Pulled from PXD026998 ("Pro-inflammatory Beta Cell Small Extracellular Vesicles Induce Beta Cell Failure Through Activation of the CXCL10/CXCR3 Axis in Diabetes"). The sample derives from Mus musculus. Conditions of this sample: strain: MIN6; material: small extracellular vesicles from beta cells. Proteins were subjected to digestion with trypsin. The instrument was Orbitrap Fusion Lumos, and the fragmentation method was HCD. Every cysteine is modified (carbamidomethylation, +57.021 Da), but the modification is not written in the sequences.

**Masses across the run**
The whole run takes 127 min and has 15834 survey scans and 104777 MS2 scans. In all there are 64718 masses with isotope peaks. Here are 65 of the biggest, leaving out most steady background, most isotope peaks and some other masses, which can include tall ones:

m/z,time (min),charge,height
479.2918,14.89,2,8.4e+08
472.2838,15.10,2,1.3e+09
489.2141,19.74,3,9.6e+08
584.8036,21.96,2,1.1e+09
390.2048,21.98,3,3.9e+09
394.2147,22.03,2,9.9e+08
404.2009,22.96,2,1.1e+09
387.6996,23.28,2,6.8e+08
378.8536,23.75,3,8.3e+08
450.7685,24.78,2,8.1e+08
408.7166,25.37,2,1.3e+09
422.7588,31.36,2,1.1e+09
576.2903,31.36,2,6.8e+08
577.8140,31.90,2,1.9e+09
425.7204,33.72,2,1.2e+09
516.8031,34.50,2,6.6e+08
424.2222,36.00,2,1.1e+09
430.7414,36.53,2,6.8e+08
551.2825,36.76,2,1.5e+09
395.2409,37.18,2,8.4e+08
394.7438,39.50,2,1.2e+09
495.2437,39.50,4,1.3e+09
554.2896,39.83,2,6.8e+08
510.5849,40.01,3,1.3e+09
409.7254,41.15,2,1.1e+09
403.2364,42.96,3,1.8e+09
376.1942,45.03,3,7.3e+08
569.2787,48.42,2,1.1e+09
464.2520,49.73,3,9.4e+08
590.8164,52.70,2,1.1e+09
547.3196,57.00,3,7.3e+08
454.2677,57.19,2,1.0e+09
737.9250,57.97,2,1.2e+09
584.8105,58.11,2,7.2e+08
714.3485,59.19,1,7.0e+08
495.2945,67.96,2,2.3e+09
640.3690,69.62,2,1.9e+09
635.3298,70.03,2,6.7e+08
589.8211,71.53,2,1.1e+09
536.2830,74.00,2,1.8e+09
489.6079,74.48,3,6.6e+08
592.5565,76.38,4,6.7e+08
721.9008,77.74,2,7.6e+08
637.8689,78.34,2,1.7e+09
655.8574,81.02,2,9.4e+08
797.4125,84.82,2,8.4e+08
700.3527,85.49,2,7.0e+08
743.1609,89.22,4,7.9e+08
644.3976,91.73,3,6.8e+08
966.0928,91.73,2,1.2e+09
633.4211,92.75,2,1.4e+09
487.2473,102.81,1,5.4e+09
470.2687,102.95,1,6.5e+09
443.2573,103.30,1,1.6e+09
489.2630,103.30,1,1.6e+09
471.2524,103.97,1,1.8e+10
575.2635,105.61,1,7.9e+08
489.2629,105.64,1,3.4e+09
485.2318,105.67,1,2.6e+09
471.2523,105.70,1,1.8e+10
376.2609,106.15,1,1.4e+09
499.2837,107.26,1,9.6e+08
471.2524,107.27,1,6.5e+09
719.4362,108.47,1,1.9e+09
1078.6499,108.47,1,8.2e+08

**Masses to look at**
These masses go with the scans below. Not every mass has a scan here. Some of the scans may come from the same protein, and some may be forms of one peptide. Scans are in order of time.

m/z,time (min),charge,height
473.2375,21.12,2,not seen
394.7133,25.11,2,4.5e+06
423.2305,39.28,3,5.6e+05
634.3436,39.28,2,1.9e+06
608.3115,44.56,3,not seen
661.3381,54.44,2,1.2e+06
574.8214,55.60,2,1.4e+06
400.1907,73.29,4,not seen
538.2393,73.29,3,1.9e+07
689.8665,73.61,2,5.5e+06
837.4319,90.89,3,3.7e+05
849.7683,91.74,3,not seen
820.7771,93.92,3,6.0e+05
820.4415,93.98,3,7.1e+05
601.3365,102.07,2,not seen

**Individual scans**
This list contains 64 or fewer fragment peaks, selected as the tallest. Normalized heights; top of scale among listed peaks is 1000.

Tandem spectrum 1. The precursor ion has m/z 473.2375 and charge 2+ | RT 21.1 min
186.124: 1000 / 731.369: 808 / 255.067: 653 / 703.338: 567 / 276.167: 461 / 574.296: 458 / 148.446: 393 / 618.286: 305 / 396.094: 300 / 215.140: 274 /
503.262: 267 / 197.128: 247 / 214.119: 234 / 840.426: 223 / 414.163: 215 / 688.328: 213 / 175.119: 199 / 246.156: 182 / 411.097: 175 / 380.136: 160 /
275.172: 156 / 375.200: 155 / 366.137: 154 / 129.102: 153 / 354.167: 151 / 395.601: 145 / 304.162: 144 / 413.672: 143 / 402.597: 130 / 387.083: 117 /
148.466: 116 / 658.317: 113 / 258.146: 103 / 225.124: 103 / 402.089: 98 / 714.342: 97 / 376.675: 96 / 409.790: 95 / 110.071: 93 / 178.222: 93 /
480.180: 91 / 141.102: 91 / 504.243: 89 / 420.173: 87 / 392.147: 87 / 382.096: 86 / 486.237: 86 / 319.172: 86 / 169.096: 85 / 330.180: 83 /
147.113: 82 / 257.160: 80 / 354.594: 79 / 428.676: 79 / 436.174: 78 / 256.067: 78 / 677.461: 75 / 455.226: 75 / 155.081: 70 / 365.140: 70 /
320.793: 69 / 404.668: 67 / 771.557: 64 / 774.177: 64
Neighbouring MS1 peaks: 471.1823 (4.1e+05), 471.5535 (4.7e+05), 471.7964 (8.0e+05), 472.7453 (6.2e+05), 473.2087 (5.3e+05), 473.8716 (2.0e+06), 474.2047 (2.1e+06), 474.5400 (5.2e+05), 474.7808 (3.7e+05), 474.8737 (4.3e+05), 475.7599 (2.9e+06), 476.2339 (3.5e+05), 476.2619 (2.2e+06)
Likeliest peptide: ELEAQEAR
Reliability: almost certain, 98%
Also possible: none
Identified fragments:
186.124: 1000 = ? / 731.369: 808 = ? / 255.067: 653 = ? / 703.338: 567 = y6 / 276.167: 461 = ? / 574.296: 458 = y5 / 148.446: 393 = ? / 618.286: 305 = ? / 396.094: 300 = ? / 215.140: 274 = a2 /
503.262: 267 = y4 / 197.128: 247 = ? / 214.119: 234 = ? / 840.426: 223 = ? / 414.163: 215 = ? / 688.328: 213 = ? / 175.119: 199 = y1 / 246.156: 182 = y2 / 411.097: 175 = ? / 380.136: 160 = ? /
275.172: 156 = ? / 375.200: 155 = y3 / 366.137: 154 = ? / 129.102: 153 = ? / 354.167: 151 = b3-H2O / 395.601: 145 = ? / 304.162: 144 = ? / 413.672: 143 = ? / 402.597: 130 = ? / 387.083: 117 = ? /
148.466: 116 = ? / 658.317: 113 = ? / 258.146: 103 = ? / 225.124: 103 = b2-H2O / 402.089: 98 = ? / 714.342: 97 = ? / 376.675: 96 = ? / 409.790: 95 = ? / 110.071: 93 = ? / 178.222: 93 = ? /
480.180: 91 = ? / 141.102: 91 = ? / 504.243: 89 = ? / 420.173: 87 = ? / 392.147: 87 = ? / 382.096: 86 = ? / 486.237: 86 = y4-NH3 / 319.172: 86 = ? / 169.096: 85 = ? / 330.180: 83 = ? /
147.113: 82 = ? / 257.160: 80 = ? / 354.594: 79 = ? / 428.676: 79 = ? / 436.174: 78 = ? / 256.067: 78 = ? / 677.461: 75 = ? / 455.226: 75 = ? / 155.081: 70 = ? / 365.140: 70 = ? /
320.793: 69 = ? / 404.668: 67 = ? / 771.557: 64 = ? / 774.177: 64 = ?

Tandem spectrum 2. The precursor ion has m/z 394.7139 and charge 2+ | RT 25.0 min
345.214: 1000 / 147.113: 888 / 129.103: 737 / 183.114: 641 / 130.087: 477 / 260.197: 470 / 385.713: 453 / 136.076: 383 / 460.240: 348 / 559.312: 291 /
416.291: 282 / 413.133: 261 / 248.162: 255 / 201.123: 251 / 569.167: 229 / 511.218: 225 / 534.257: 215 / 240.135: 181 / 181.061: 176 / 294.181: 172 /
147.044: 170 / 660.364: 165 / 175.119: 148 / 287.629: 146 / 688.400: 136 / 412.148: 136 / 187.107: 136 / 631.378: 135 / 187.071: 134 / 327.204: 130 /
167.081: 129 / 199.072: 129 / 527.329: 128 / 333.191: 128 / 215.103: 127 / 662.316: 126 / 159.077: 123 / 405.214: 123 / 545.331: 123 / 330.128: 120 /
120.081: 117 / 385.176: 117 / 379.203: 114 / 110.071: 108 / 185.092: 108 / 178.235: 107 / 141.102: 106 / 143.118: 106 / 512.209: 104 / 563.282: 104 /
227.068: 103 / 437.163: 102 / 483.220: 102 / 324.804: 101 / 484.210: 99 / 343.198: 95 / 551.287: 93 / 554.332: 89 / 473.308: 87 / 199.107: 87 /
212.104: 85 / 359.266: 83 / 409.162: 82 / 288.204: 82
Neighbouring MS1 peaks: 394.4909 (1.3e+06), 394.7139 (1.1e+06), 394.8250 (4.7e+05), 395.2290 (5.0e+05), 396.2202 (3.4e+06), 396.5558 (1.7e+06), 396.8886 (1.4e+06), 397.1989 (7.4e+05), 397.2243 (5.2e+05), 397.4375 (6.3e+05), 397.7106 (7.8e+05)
Likeliest peptide: QDEGVLK
Reliability: almost certain, 98%
Also possible: none
Identified fragments:
345.214: 1000 = ? / 147.113: 888 = y1 / 129.103: 737 = y1-H2O / 183.114: 641 = ? / 130.087: 477 = y1-NH3 / 260.197: 470 = y2 / 385.713: 453 = ? / 136.076: 383 = ? / 460.240: 348 = ? / 559.312: 291 = ? /
416.291: 282 = y4 / 413.133: 261 = b4-NH3 / 248.162: 255 = ? / 201.123: 251 = ? / 569.167: 229 = ? / 511.218: 225 = b5-H2O / 534.257: 215 = ? / 240.135: 181 = ? / 181.061: 176 = ? / 294.181: 172 = ? /
147.044: 170 = ? / 660.364: 165 = y6 / 175.119: 148 = ? / 287.629: 146 = ? / 688.400: 136 = ? / 412.148: 136 = b4-H2O / 187.107: 136 = ? / 631.378: 135 = ? / 187.071: 134 = ? / 327.204: 130 = ? /
167.081: 129 = ? / 199.072: 129 = ? / 527.329: 128 = ? / 333.191: 128 = ? / 215.103: 127 = ? / 662.316: 126 = ? / 159.077: 123 = ? / 405.214: 123 = ? / 545.331: 123 = y5 / 330.128: 120 = ? /
120.081: 117 = ? / 385.176: 117 = ? / 379.203: 114 = ? / 110.071: 108 = ? / 185.092: 108 = ? / 178.235: 107 = ? / 141.102: 106 = ? / 143.118: 106 = ? / 512.209: 104 = ? / 563.282: 104 = ? /
227.068: 103 = b2-NH3 / 437.163: 102 = ? / 483.220: 102 = ? / 324.804: 101 = ? / 484.210: 99 = ? / 343.198: 95 = ? / 551.287: 93 = ? / 554.332: 89 = ? / 473.308: 87 = ? / 199.107: 87 = ? /
212.104: 85 = ? / 359.266: 83 = y3 / 409.162: 82 = ? / 288.204: 82 = ?

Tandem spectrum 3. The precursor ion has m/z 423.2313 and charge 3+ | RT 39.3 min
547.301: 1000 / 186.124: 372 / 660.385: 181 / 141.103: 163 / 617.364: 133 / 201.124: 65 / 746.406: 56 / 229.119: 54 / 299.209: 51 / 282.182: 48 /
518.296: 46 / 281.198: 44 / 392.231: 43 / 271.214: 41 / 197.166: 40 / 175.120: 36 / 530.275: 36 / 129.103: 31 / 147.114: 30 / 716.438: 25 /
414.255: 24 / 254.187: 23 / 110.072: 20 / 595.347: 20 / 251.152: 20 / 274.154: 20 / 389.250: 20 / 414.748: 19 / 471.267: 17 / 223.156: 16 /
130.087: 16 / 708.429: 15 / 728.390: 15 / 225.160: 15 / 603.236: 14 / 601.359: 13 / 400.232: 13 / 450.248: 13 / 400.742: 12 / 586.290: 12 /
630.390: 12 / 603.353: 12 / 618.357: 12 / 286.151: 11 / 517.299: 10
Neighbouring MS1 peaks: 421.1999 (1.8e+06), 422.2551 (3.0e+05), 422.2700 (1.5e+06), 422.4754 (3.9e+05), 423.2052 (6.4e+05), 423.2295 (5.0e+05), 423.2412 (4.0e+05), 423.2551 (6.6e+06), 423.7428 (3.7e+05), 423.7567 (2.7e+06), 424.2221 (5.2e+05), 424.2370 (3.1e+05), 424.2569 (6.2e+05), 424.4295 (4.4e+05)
Likeliest peptide: AAALAAAAADAPQR
Reliability: highly likely, 90%
Also possible: none
Identified fragments:
547.301: 1000 = ? / 186.124: 372 = a3 / 660.385: 181 = ? / 141.103: 163 = ? / 617.364: 133 = ? / 201.124: 65 = ? / 746.406: 56 = ? / 229.119: 54 = ? / 299.209: 51 = ? / 282.182: 48 = ? /
518.296: 46 = ? / 281.198: 44 = ? / 392.231: 43 = ? / 271.214: 41 = ? / 197.166: 40 = ? / 175.120: 36 = y1 / 530.275: 36 = ? / 129.103: 31 = ? / 147.114: 30 = ? / 716.438: 25 = ? /
414.255: 24 = ? / 254.187: 23 = ? / 110.072: 20 = ? / 595.347: 20 = ? / 251.152: 20 = ? / 274.154: 20 = ? / 389.250: 20 = ? / 414.748: 19 = ? / 471.267: 17 = y4 / 223.156: 16 = ? /
130.087: 16 = ? / 708.429: 15 = ? / 728.390: 15 = ? / 225.160: 15 = ? / 603.236: 14 = ? / 601.359: 13 = ? / 400.232: 13 = y3 / 450.248: 13 = ? / 400.742: 12 = ? / 586.290: 12 = y5 /
630.390: 12 = ? / 603.353: 12 = ? / 618.357: 12 = ? / 286.151: 11 = y2-NH3 / 517.299: 10 = ?
Further peaks fit a co-eluting peptide: VEVELTR, charge 2, m/z 423.24; its peaks: b2 229.119, y3 389.250, y4 518.296, y5 617.364, y6 746.406

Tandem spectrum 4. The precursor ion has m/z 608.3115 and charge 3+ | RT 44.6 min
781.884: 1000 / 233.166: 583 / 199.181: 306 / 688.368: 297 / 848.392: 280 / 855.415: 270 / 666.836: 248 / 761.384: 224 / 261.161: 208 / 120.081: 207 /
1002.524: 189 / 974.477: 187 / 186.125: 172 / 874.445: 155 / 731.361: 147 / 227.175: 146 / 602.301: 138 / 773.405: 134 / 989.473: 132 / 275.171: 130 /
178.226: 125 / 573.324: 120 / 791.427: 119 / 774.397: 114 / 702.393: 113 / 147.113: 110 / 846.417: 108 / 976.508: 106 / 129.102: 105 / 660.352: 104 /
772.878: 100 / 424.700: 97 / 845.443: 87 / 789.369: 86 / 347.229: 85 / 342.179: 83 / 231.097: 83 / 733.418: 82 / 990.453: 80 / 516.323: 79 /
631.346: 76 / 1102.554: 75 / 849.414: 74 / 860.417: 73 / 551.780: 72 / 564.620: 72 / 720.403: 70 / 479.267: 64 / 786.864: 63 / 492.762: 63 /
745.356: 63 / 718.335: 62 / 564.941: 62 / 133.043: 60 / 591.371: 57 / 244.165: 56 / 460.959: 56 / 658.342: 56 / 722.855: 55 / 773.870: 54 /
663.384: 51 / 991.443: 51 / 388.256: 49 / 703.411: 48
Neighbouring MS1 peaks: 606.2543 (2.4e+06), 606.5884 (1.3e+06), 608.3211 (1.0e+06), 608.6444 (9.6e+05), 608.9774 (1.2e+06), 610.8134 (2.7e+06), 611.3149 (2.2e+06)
Likeliest peptide: LFTETEKEANSPESLK
Reliability: almost certain, 99%
Also possible: none
Identified fragments:
781.884: 1000 = y14²⁺ / 233.166: 583 = a2 / 199.181: 306 = ? / 688.368: 297 = ? / 848.392: 280 = ? / 855.415: 270 = y15²⁺ / 666.836: 248 = y12²⁺ / 761.384: 224 = ? / 261.161: 208 = b2 / 120.081: 207 = immonium F /
1002.524: 189 = ? / 974.477: 187 = y9 / 186.125: 172 = ? / 874.445: 155 = ? / 731.361: 147 = y13²⁺ / 227.175: 146 = ? / 602.301: 138 = prec-H2O³⁺ / 773.405: 134 = ? / 989.473: 132 = ? / 275.171: 130 = ? /
178.226: 125 = ? / 573.324: 120 = y5 / 791.427: 119 = ? / 774.397: 114 = y7 / 702.393: 113 = ? / 147.113: 110 = y1 / 846.417: 108 = y15-H2O²⁺ / 976.508: 106 = ? / 129.102: 105 = y1-H2O / 660.352: 104 = y6 /
772.878: 100 = y14-H2O²⁺ / 424.700: 97 = ? / 845.443: 87 = y8 / 789.369: 86 = ? / 347.229: 85 = y3 / 342.179: 83 = ? / 231.097: 83 = internal-TE / 733.418: 82 = ? / 990.453: 80 = ? / 516.323: 79 = ? /
631.346: 76 = ? / 1102.554: 75 = y10 / 849.414: 74 = ? / 860.417: 73 = ? / 551.780: 72 = y10²⁺ / 564.620: 72 = ? / 720.403: 70 = ? / 479.267: 64 = ? / 786.864: 63 = ? / 492.762: 63 = ? /
745.356: 63 = ? / 718.335: 62 = ? / 564.941: 62 = ? / 133.043: 60 = ? / 591.371: 57 = ? / 244.165: 56 = ? / 460.959: 56 = ? / 658.342: 56 = ? / 722.855: 55 = y13-NH3²⁺ / 773.870: 54 = ? /
663.384: 51 = ? / 991.443: 51 = ? / 388.256: 49 = ? / 703.411: 48 = ?

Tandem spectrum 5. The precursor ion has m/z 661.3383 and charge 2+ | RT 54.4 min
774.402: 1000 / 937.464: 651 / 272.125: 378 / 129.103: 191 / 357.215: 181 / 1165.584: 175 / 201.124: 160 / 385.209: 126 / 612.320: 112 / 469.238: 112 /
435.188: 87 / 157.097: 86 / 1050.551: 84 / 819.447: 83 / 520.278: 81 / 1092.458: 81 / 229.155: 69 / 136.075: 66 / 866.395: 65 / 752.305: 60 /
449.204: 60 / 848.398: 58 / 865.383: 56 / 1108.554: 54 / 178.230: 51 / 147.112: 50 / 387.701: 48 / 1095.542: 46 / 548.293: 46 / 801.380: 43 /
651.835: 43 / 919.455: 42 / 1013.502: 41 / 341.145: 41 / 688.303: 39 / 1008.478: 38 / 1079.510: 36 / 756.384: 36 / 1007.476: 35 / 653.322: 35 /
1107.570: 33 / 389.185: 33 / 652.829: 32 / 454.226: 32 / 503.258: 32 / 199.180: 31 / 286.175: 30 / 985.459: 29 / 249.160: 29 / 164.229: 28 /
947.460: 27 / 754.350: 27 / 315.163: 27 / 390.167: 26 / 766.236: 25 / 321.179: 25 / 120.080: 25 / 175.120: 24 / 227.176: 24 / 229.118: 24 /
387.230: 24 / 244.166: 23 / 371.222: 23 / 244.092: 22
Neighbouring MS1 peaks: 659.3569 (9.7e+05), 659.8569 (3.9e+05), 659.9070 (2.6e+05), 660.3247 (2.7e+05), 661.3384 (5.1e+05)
Likeliest peptide: GVDIYPENLSSK
Reliability: almost certain, 99%
Also possible: none
Identified fragments:
774.402: 1000 = y7 / 937.464: 651 = y8 / 272.125: 378 = b3 / 129.103: 191 = a2 / 357.215: 181 = a4 / 1165.584: 175 = y10 / 201.124: 160 = internal-LS / 385.209: 126 = b4 / 612.320: 112 = ? / 469.238: 112 = y8²⁺ /
435.188: 87 = ? / 157.097: 86 = b2 / 1050.551: 84 = y9 / 819.447: 83 = ? / 520.278: 81 = ? / 1092.458: 81 = ? / 229.155: 69 = ? / 136.075: 66 = immonium Y / 866.395: 65 = ? / 752.305: 60 = ? /
449.204: 60 = ? / 848.398: 58 = ? / 865.383: 56 = ? / 1108.554: 54 = ? / 178.230: 51 = ? / 147.112: 50 = y1 / 387.701: 48 = y7²⁺ / 1095.542: 46 = ? / 548.293: 46 = ? / 801.380: 43 = ? /
651.835: 43 = ? / 919.455: 42 = y8-H2O / 1013.502: 41 = ? / 341.145: 41 = internal-PEN / 688.303: 39 = ? / 1008.478: 38 = ? / 1079.510: 36 = ? / 756.384: 36 = y7-H2O / 1007.476: 35 = ? / 653.322: 35 = ? /
1107.570: 33 = ? / 389.185: 33 = ? / 652.829: 32 = prec-NH3²⁺ / 454.226: 32 = ? / 503.258: 32 = ? / 199.180: 31 = ? / 286.175: 30 = ? / 985.459: 29 = ? / 249.160: 29 = ? / 164.229: 28 = ? /
947.460: 27 = ? / 754.350: 27 = ? / 315.163: 27 = ? / 390.167: 26 = internal-YPE / 766.236: 25 = ? / 321.179: 25 = y3 / 120.080: 25 = ? / 175.120: 24 = ? / 227.176: 24 = ? / 229.118: 24 = internal-DI /
387.230: 24 = ? / 244.166: 23 = ? / 371.222: 23 = ? / 244.092: 22 = internal-EN

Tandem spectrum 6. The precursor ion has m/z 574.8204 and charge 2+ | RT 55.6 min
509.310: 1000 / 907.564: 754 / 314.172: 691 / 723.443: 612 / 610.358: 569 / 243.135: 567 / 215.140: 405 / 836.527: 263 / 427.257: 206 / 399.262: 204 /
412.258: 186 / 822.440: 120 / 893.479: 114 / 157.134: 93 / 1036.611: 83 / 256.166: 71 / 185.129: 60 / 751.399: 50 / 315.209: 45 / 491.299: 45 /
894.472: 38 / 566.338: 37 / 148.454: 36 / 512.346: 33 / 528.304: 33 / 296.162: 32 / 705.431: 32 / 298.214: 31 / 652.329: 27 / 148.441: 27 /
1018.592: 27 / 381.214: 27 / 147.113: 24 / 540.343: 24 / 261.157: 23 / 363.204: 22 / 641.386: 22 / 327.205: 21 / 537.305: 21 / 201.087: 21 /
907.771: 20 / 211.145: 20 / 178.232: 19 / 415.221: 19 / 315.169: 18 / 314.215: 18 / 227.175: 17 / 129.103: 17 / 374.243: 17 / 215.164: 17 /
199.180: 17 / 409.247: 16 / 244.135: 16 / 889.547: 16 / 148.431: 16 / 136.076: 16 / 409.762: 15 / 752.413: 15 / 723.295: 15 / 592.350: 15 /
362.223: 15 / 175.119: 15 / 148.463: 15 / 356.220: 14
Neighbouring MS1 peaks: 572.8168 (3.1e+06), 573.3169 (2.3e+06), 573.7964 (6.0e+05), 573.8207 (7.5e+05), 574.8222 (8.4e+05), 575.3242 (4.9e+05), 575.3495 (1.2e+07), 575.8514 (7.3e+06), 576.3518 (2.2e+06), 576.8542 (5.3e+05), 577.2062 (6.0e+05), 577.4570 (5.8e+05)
Likeliest peptide: AALAAVDYINK
Reliability: highly likely, 90%
Also possible: none
Identified fragments:
509.310: 1000 = ? / 907.564: 754 = ? / 314.172: 691 = ? / 723.443: 612 = ? / 610.358: 569 = ? / 243.135: 567 = ? / 215.140: 405 = ? / 836.527: 263 = ? / 427.257: 206 = ? / 399.262: 204 = ? /
412.258: 186 = ? / 822.440: 120 = y7 / 893.479: 114 = y8 / 157.134: 93 = ? / 1036.611: 83 = ? / 256.166: 71 = b3 / 185.129: 60 = ? / 751.399: 50 = y6 / 315.209: 45 = ? / 491.299: 45 = ? /
894.472: 38 = ? / 566.338: 37 = ? / 148.454: 36 = ? / 512.346: 33 = ? / 528.304: 33 = ? / 296.162: 32 = ? / 705.431: 32 = ? / 298.214: 31 = ? / 652.329: 27 = y5 / 148.441: 27 = ? /
1018.592: 27 = ? / 381.214: 27 = ? / 147.113: 24 = y1 / 540.343: 24 = ? / 261.157: 23 = y2 / 363.204: 22 = ? / 641.386: 22 = ? / 327.205: 21 = b4 / 537.305: 21 = y4 / 201.087: 21 = ? /
907.771: 20 = ? / 211.145: 20 = ? / 178.232: 19 = ? / 415.221: 19 = ? / 315.169: 18 = ? / 314.215: 18 = ? / 227.175: 17 = ? / 129.103: 17 = y1-H2O / 374.243: 17 = y3 / 215.164: 17 = ? /
199.180: 17 = ? / 409.247: 16 = ? / 244.135: 16 = ? / 889.547: 16 = ? / 148.431: 16 = ? / 136.076: 16 = immonium Y / 409.762: 15 = ? / 752.413: 15 = ? / 723.295: 15 = ? / 592.350: 15 = ? /
362.223: 15 = ? / 175.119: 15 = ? / 148.463: 15 = ? / 356.220: 14 = ?

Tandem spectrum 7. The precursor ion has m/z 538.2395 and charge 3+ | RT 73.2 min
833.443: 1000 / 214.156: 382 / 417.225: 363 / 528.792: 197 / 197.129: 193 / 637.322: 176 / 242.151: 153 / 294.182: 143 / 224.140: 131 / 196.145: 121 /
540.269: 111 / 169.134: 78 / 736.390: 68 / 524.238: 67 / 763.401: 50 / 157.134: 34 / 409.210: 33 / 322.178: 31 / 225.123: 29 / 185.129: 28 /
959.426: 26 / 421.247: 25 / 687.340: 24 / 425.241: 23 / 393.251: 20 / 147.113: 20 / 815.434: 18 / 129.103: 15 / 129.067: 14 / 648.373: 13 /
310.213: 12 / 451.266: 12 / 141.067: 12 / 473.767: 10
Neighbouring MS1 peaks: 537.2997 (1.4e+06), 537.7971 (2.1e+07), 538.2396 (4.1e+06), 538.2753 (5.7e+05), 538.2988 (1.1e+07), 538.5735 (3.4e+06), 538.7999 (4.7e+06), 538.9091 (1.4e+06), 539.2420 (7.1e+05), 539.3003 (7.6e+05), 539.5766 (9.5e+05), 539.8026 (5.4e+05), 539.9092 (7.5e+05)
Likeliest peptide: unassigned

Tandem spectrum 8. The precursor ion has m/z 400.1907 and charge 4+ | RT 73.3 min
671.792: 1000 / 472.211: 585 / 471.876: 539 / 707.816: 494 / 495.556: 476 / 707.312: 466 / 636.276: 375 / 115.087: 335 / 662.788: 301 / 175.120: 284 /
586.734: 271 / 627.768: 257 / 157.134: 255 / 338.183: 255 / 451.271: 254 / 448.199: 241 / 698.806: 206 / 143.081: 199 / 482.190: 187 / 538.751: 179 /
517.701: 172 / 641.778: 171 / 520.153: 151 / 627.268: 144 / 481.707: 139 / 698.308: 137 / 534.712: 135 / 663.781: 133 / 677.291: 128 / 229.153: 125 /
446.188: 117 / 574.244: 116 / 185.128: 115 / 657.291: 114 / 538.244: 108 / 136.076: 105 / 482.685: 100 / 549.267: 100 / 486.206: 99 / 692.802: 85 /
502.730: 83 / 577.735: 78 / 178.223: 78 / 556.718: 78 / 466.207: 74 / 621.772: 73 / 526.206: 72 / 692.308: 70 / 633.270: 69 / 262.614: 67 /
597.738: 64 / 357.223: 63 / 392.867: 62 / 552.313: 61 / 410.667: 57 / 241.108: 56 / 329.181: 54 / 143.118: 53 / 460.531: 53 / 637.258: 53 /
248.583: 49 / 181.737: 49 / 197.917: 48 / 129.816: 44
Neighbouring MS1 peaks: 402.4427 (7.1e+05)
Likeliest peptide: LAAAVSNFGYDLYR with a calcium ion in place of two protons (+37.947 Da) (unlocalised)
Reliability: highly likely, 90%
Also possible: none
Identified fragments:
671.792: 1000 = y11²⁺ / 472.211: 585 = ? / 471.876: 539 = ? / 707.816: 494 = y12²⁺+i / 495.556: 476 = ? / 707.312: 466 = y12²⁺ / 636.276: 375 = y10²⁺ / 115.087: 335 = internal-AA-CO / 662.788: 301 = y11-H2O²⁺ / 175.120: 284 = y1 /
586.734: 271 = y9²⁺ / 627.768: 257 = y10-NH3²⁺ / 157.134: 255 = a2 / 338.183: 255 = y2 / 451.271: 254 = y3 / 448.199: 241 = ? / 698.806: 206 = y12-NH3²⁺ / 143.081: 199 = internal-AA / 482.190: 187 = ? / 538.751: 179 = ? /
517.701: 172 = ? / 641.778: 171 = ? / 520.153: 151 = ? / 627.268: 144 = y10-H2O²⁺ / 481.707: 139 = ? / 698.308: 137 = y12-H2O²⁺ / 534.712: 135 = y8-NH3²⁺ / 663.781: 133 = ? / 677.291: 128 = ? / 229.153: 125 = ? /
446.188: 117 = ? / 574.244: 116 = ? / 185.128: 115 = b2 / 657.291: 114 = ? / 538.244: 108 = ? / 136.076: 105 = immonium Y / 482.685: 100 = ? / 549.267: 100 = ? / 486.206: 99 = y7²⁺ / 692.802: 85 = ? /
502.730: 83 = ? / 577.735: 78 = y9-H2O²⁺ / 178.223: 78 = ? / 556.718: 78 = ? / 466.207: 74 = ? / 621.772: 73 = ? / 526.206: 72 = ? / 692.308: 70 = ? / 633.270: 69 = ? / 262.614: 67 = ? /
597.738: 64 = ? / 357.223: 63 = ? / 392.867: 62 = ? / 552.313: 61 = ? / 410.667: 57 = ? / 241.108: 56 = ? / 329.181: 54 = internal-AAVS / 143.118: 53 = ? / 460.531: 53 = ? / 637.258: 53 = ? /
248.583: 49 = ? / 181.737: 49 = ? / 197.917: 48 = ? / 129.816: 44 = ?

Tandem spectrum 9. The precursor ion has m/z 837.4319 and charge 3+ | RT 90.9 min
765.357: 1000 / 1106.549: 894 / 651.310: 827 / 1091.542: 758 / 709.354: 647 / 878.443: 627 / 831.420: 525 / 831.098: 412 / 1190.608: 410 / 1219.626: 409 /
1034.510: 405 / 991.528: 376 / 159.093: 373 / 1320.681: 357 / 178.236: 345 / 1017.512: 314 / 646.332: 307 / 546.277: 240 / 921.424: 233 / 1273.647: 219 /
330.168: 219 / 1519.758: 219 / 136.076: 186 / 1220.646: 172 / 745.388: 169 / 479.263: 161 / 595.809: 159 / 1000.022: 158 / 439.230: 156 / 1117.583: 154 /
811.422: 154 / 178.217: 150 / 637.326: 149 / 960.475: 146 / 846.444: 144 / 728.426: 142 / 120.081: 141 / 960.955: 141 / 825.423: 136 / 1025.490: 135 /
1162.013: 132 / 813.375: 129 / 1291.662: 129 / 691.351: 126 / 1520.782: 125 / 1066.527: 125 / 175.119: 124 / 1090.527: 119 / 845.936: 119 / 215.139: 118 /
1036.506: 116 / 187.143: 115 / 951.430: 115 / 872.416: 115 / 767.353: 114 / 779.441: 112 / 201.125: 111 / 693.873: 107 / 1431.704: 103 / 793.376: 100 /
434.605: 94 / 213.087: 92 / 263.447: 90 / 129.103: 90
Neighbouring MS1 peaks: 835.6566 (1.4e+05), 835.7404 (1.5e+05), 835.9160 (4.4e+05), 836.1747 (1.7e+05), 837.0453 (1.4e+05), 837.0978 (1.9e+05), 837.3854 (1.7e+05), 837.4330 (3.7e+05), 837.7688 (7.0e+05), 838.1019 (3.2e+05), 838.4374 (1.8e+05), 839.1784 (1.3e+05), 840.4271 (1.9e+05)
Likeliest peptide: HDLLTEPDLGVTIDLINPDTYR
Reliability: almost certain, 99%
Also possible: none
Identified fragments:
765.357: 1000 = y6 / 1106.549: 894 = y9 / 651.310: 827 = y5 / 1091.542: 758 = b10 / 709.354: 647 = b6 / 878.443: 627 = y7 / 831.420: 525 = prec-H2O³⁺ / 831.098: 412 = ? / 1190.608: 410 = b11 / 1219.626: 409 = y10 /
1034.510: 405 = b9 / 991.528: 376 = y8 / 159.093: 373 = ? / 1320.681: 357 = y11 / 178.236: 345 = ? / 1017.512: 314 = ? / 646.332: 307 = b12²⁺ / 546.277: 240 = b10²⁺ / 921.424: 233 = b8 / 1273.647: 219 = b12-H2O /
330.168: 219 = internal-TID / 1519.758: 219 = b14 / 136.076: 186 = immonium Y / 1220.646: 172 = ? / 745.388: 169 = ? / 479.263: 161 = b4 / 595.809: 159 = b11²⁺ / 1000.022: 158 = ? / 439.230: 156 = y3 / 1117.583: 154 = ? /
811.422: 154 = ? / 178.217: 150 = ? / 637.326: 149 = b12-H2O²⁺ / 960.475: 146 = ? / 846.444: 144 = ? / 728.426: 142 = ? / 120.081: 141 = ? / 960.955: 141 = ? / 825.423: 136 = ? / 1025.490: 135 = ? /
1162.013: 132 = ? / 813.375: 129 = ? / 1291.662: 129 = b12 / 691.351: 126 = b6-H2O / 1520.782: 125 = ? / 1066.527: 125 = ? / 175.119: 124 = y1 / 1090.527: 119 = ? / 845.936: 119 = ? / 215.139: 118 = internal-LT /
1036.506: 116 = ? / 187.143: 115 = internal-LT-CO / 951.430: 115 = ? / 872.416: 115 = ? / 767.353: 114 = ? / 779.441: 112 = ? / 201.125: 111 = internal-VT / 693.873: 107 = b13-H2O²⁺ / 1431.704: 103 = ? / 793.376: 100 = ? /
434.605: 94 = ? / 213.087: 92 = internal-PD / 263.447: 90 = ? / 129.103: 90 = ?

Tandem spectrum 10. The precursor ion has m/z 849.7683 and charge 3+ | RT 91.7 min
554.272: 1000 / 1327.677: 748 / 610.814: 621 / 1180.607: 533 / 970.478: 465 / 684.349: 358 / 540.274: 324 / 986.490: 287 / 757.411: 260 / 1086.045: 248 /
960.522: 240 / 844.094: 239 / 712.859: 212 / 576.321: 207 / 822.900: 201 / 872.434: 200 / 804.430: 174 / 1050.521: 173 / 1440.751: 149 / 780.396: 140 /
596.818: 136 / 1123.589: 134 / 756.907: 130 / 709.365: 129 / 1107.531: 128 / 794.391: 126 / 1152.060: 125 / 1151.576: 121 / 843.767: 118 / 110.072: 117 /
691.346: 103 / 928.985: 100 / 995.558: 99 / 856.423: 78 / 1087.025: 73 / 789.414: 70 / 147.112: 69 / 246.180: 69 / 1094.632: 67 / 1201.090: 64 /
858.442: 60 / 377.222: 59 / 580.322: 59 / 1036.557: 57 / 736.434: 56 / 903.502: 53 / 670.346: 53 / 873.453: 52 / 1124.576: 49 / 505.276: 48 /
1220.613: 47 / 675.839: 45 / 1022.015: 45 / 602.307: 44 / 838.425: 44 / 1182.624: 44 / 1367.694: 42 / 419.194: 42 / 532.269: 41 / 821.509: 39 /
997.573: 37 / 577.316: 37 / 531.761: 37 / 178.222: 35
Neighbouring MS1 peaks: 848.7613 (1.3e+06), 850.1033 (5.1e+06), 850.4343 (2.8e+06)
Likeliest peptide: unknown

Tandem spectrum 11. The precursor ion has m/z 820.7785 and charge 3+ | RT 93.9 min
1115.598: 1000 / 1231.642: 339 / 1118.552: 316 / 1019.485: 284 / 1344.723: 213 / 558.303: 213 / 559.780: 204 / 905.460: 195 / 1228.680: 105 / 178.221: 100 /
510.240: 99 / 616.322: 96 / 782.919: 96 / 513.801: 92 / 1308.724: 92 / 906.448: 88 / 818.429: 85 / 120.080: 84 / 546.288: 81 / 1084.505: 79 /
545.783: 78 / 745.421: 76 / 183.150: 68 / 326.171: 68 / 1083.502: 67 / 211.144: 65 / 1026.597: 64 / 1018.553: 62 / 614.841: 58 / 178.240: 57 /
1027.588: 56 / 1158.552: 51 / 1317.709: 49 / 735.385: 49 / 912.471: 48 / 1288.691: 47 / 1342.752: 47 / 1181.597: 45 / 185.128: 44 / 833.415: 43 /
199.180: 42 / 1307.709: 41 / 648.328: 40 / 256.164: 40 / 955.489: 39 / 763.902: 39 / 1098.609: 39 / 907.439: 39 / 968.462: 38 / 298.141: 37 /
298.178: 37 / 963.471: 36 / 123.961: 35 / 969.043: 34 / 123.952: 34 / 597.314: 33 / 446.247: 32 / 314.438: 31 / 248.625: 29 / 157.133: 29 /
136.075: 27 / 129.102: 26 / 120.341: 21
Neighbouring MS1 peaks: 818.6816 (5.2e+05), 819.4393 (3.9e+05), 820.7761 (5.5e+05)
Likeliest peptide: FSRDDVIGEVLIPLSGIELSDGK selected as M+1
Reliability: highly likely, 90%
Also possible: none
Identified fragments:
1115.598: 1000 = y11 / 1231.642: 339 = b11 / 1118.552: 316 = b10 / 1019.485: 284 = b9 / 1344.723: 213 = b12 / 558.303: 213 = y11²⁺ / 559.780: 204 = b10²⁺ / 905.460: 195 = y9 / 1228.680: 105 = y12 / 178.221: 100 = ? /
510.240: 99 = b9²⁺ / 616.322: 96 = b11²⁺ / 782.919: 96 = ? / 513.801: 92 = ? / 1308.724: 92 = ? / 906.448: 88 = ? / 818.429: 85 = y8 / 120.080: 84 = immonium F / 546.288: 81 = ? / 1084.505: 79 = ? /
545.783: 78 = ? / 745.421: 76 = ? / 183.150: 68 = internal-IP-CO / 326.171: 68 = ? / 1083.502: 67 = ? / 211.144: 65 = internal-IP / 1026.597: 64 = ? / 1018.553: 62 = y10 / 614.841: 58 = y12²⁺ / 178.240: 57 = ? /
1027.588: 56 = ? / 1158.552: 51 = ? / 1317.709: 49 = ? / 735.385: 49 = ? / 912.471: 48 = ? / 1288.691: 47 = ? / 1342.752: 47 = ? / 1181.597: 45 = ? / 185.128: 44 = ? / 833.415: 43 = b7 /
199.180: 42 = ? / 1307.709: 41 = ? / 648.328: 40 = y6 / 256.164: 40 = ? / 955.489: 39 = ? / 763.902: 39 = ? / 1098.609: 39 = ? / 907.439: 39 = ? / 968.462: 38 = ? / 298.141: 37 = ? /
298.178: 37 = internal-PLS / 963.471: 36 = ? / 123.961: 35 = ? / 969.043: 34 = y19-NH3²⁺ / 123.952: 34 = ? / 597.314: 33 = ? / 446.247: 32 = ? / 314.438: 31 = ? / 248.625: 29 = ? / 157.133: 29 = ? /
136.075: 27 = ? / 129.102: 26 = y1-H2O / 120.341: 21 = ?

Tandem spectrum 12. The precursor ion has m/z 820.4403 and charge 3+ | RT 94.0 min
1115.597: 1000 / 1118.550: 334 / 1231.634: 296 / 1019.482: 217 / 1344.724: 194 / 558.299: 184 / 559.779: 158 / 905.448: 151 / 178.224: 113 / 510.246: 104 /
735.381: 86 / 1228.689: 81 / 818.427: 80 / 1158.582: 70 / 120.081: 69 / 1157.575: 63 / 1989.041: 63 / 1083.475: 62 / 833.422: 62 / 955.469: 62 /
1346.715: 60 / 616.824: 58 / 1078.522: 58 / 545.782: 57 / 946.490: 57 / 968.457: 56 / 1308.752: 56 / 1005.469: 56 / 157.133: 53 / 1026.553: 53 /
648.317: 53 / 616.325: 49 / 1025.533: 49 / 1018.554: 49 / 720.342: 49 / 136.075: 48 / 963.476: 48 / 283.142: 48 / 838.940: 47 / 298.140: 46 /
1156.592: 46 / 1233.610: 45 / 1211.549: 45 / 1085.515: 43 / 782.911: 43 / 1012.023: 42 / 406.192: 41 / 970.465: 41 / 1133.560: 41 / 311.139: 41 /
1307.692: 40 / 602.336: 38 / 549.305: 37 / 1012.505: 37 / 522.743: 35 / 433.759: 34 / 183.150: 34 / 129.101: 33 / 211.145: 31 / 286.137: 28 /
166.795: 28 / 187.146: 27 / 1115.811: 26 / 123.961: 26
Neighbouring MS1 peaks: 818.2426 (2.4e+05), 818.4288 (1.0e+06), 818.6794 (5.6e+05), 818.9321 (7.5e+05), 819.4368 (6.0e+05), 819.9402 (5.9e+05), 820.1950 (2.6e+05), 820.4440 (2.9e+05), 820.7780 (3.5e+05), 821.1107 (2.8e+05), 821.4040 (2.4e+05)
Likeliest peptide: FSRDDVIGEVLIPLSGIELSDGK
Reliability: almost certain, 99%
Also possible: none
Identified fragments:
1115.597: 1000 = y11 / 1118.550: 334 = b10 / 1231.634: 296 = b11 / 1019.482: 217 = b9 / 1344.724: 194 = b12 / 558.299: 184 = y11²⁺ / 559.779: 158 = b10²⁺ / 905.448: 151 = y9 / 178.224: 113 = ? / 510.246: 104 = b9²⁺ /
735.381: 86 = ? / 1228.689: 81 = y12 / 818.427: 80 = y8 / 1158.582: 70 = ? / 120.081: 69 = immonium F / 1157.575: 63 = ? / 1989.041: 63 = ? / 1083.475: 62 = ? / 833.422: 62 = b7 / 955.469: 62 = ? /
1346.715: 60 = ? / 616.824: 58 = b11²⁺+i / 1078.522: 58 = ? / 545.782: 57 = ? / 946.490: 57 = ? / 968.457: 56 = ? / 1308.752: 56 = ? / 1005.469: 56 = ? / 157.133: 53 = ? / 1026.553: 53 = y20-NH3²⁺ /
648.317: 53 = y6 / 616.325: 49 = b11²⁺ / 1025.533: 49 = ? / 1018.554: 49 = y10 / 720.342: 49 = b6 / 136.075: 48 = ? / 963.476: 48 = ? / 283.142: 48 = ? / 838.940: 47 = ? / 298.140: 46 = ? /
1156.592: 46 = ? / 1233.610: 45 = ? / 1211.549: 45 = ? / 1085.515: 43 = ? / 782.911: 43 = ? / 1012.023: 42 = ? / 406.192: 41 = y4 / 970.465: 41 = ? / 1133.560: 41 = ? / 311.139: 41 = b5²⁺ /
1307.692: 40 = ? / 602.336: 38 = ? / 549.305: 37 = y11-H2O²⁺ / 1012.505: 37 = ? / 522.743: 35 = ? / 433.759: 34 = ? / 183.150: 34 = internal-IP-CO / 129.101: 33 = y1-H2O / 211.145: 31 = internal-IP / 286.137: 28 = ? /
166.795: 28 = ? / 187.146: 27 = ? / 1115.811: 26 = ? / 123.961: 26 = ?

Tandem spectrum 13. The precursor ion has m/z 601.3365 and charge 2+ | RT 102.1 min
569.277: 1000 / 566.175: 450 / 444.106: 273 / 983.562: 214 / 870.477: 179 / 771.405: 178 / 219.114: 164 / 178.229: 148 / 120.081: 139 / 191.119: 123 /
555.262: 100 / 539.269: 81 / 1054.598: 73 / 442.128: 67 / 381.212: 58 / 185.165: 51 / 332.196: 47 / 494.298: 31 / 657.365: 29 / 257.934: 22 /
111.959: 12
Likeliest peptide: FALVNYISFK
Reliability: almost certain, 99%
Also possible: none
Identified fragments:
569.277: 1000 = ? / 566.175: 450 = ? / 444.106: 273 = ? / 983.562: 214 = y8 / 870.477: 179 = y7 / 771.405: 178 = y6 / 219.114: 164 = b2 / 178.229: 148 = ? / 120.081: 139 = immonium F / 191.119: 123 = a2 /
555.262: 100 = ? / 539.269: 81 = ? / 1054.598: 73 = y9 / 442.128: 67 = ? / 381.212: 58 = y3 / 185.165: 51 = ? / 332.196: 47 = b3 / 494.298: 31 = y4 / 657.365: 29 = y5 / 257.934: 22 = ? /
111.959: 12 = ?

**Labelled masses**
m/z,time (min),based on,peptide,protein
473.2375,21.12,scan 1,ELEAQEAR,Paf1
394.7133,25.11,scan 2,QDEGVLK,Fkbp4
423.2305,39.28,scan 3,AAALAAAAADAPQR,Ndfip2
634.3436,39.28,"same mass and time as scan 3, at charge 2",AAALAAAAADAPQR,Ndfip2
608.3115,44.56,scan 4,LFTETEKEANSPESLK,Syt4
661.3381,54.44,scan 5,GVDIYPENLSSK,Syt4
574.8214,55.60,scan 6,AALAAVDYINK,-
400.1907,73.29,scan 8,LAAAVSNFGYDLYR with a calcium ion in place of two protons (+37.947 Da) (unlocalised),-
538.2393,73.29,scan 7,unassigned,-
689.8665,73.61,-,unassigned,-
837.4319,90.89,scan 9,HDLLTEPDLGVTIDLINPDTYR,Paf1
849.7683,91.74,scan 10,unassigned,-
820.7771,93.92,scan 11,FSRDDVIGEVLIPLSGIELSDGK selected as M+1,Syt4
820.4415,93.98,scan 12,FSRDDVIGEVLIPLSGIELSDGK,Syt4
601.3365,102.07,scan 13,FALVNYISFK,-

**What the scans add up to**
- Scans 1 and 9: 2 peptides of RNA polymerase II-associated factor 1 homolog (Paf1, Q8K2T8). These scans cover residues 72-93 and 360-367 of its 535 residues.
- Scans 4, 5, 11 and 12: 3 peptides of Synaptotagmin-4 (Syt4, P40749). These scans cover residues 59-70, 125-140 and 248-270 of its 425 residues.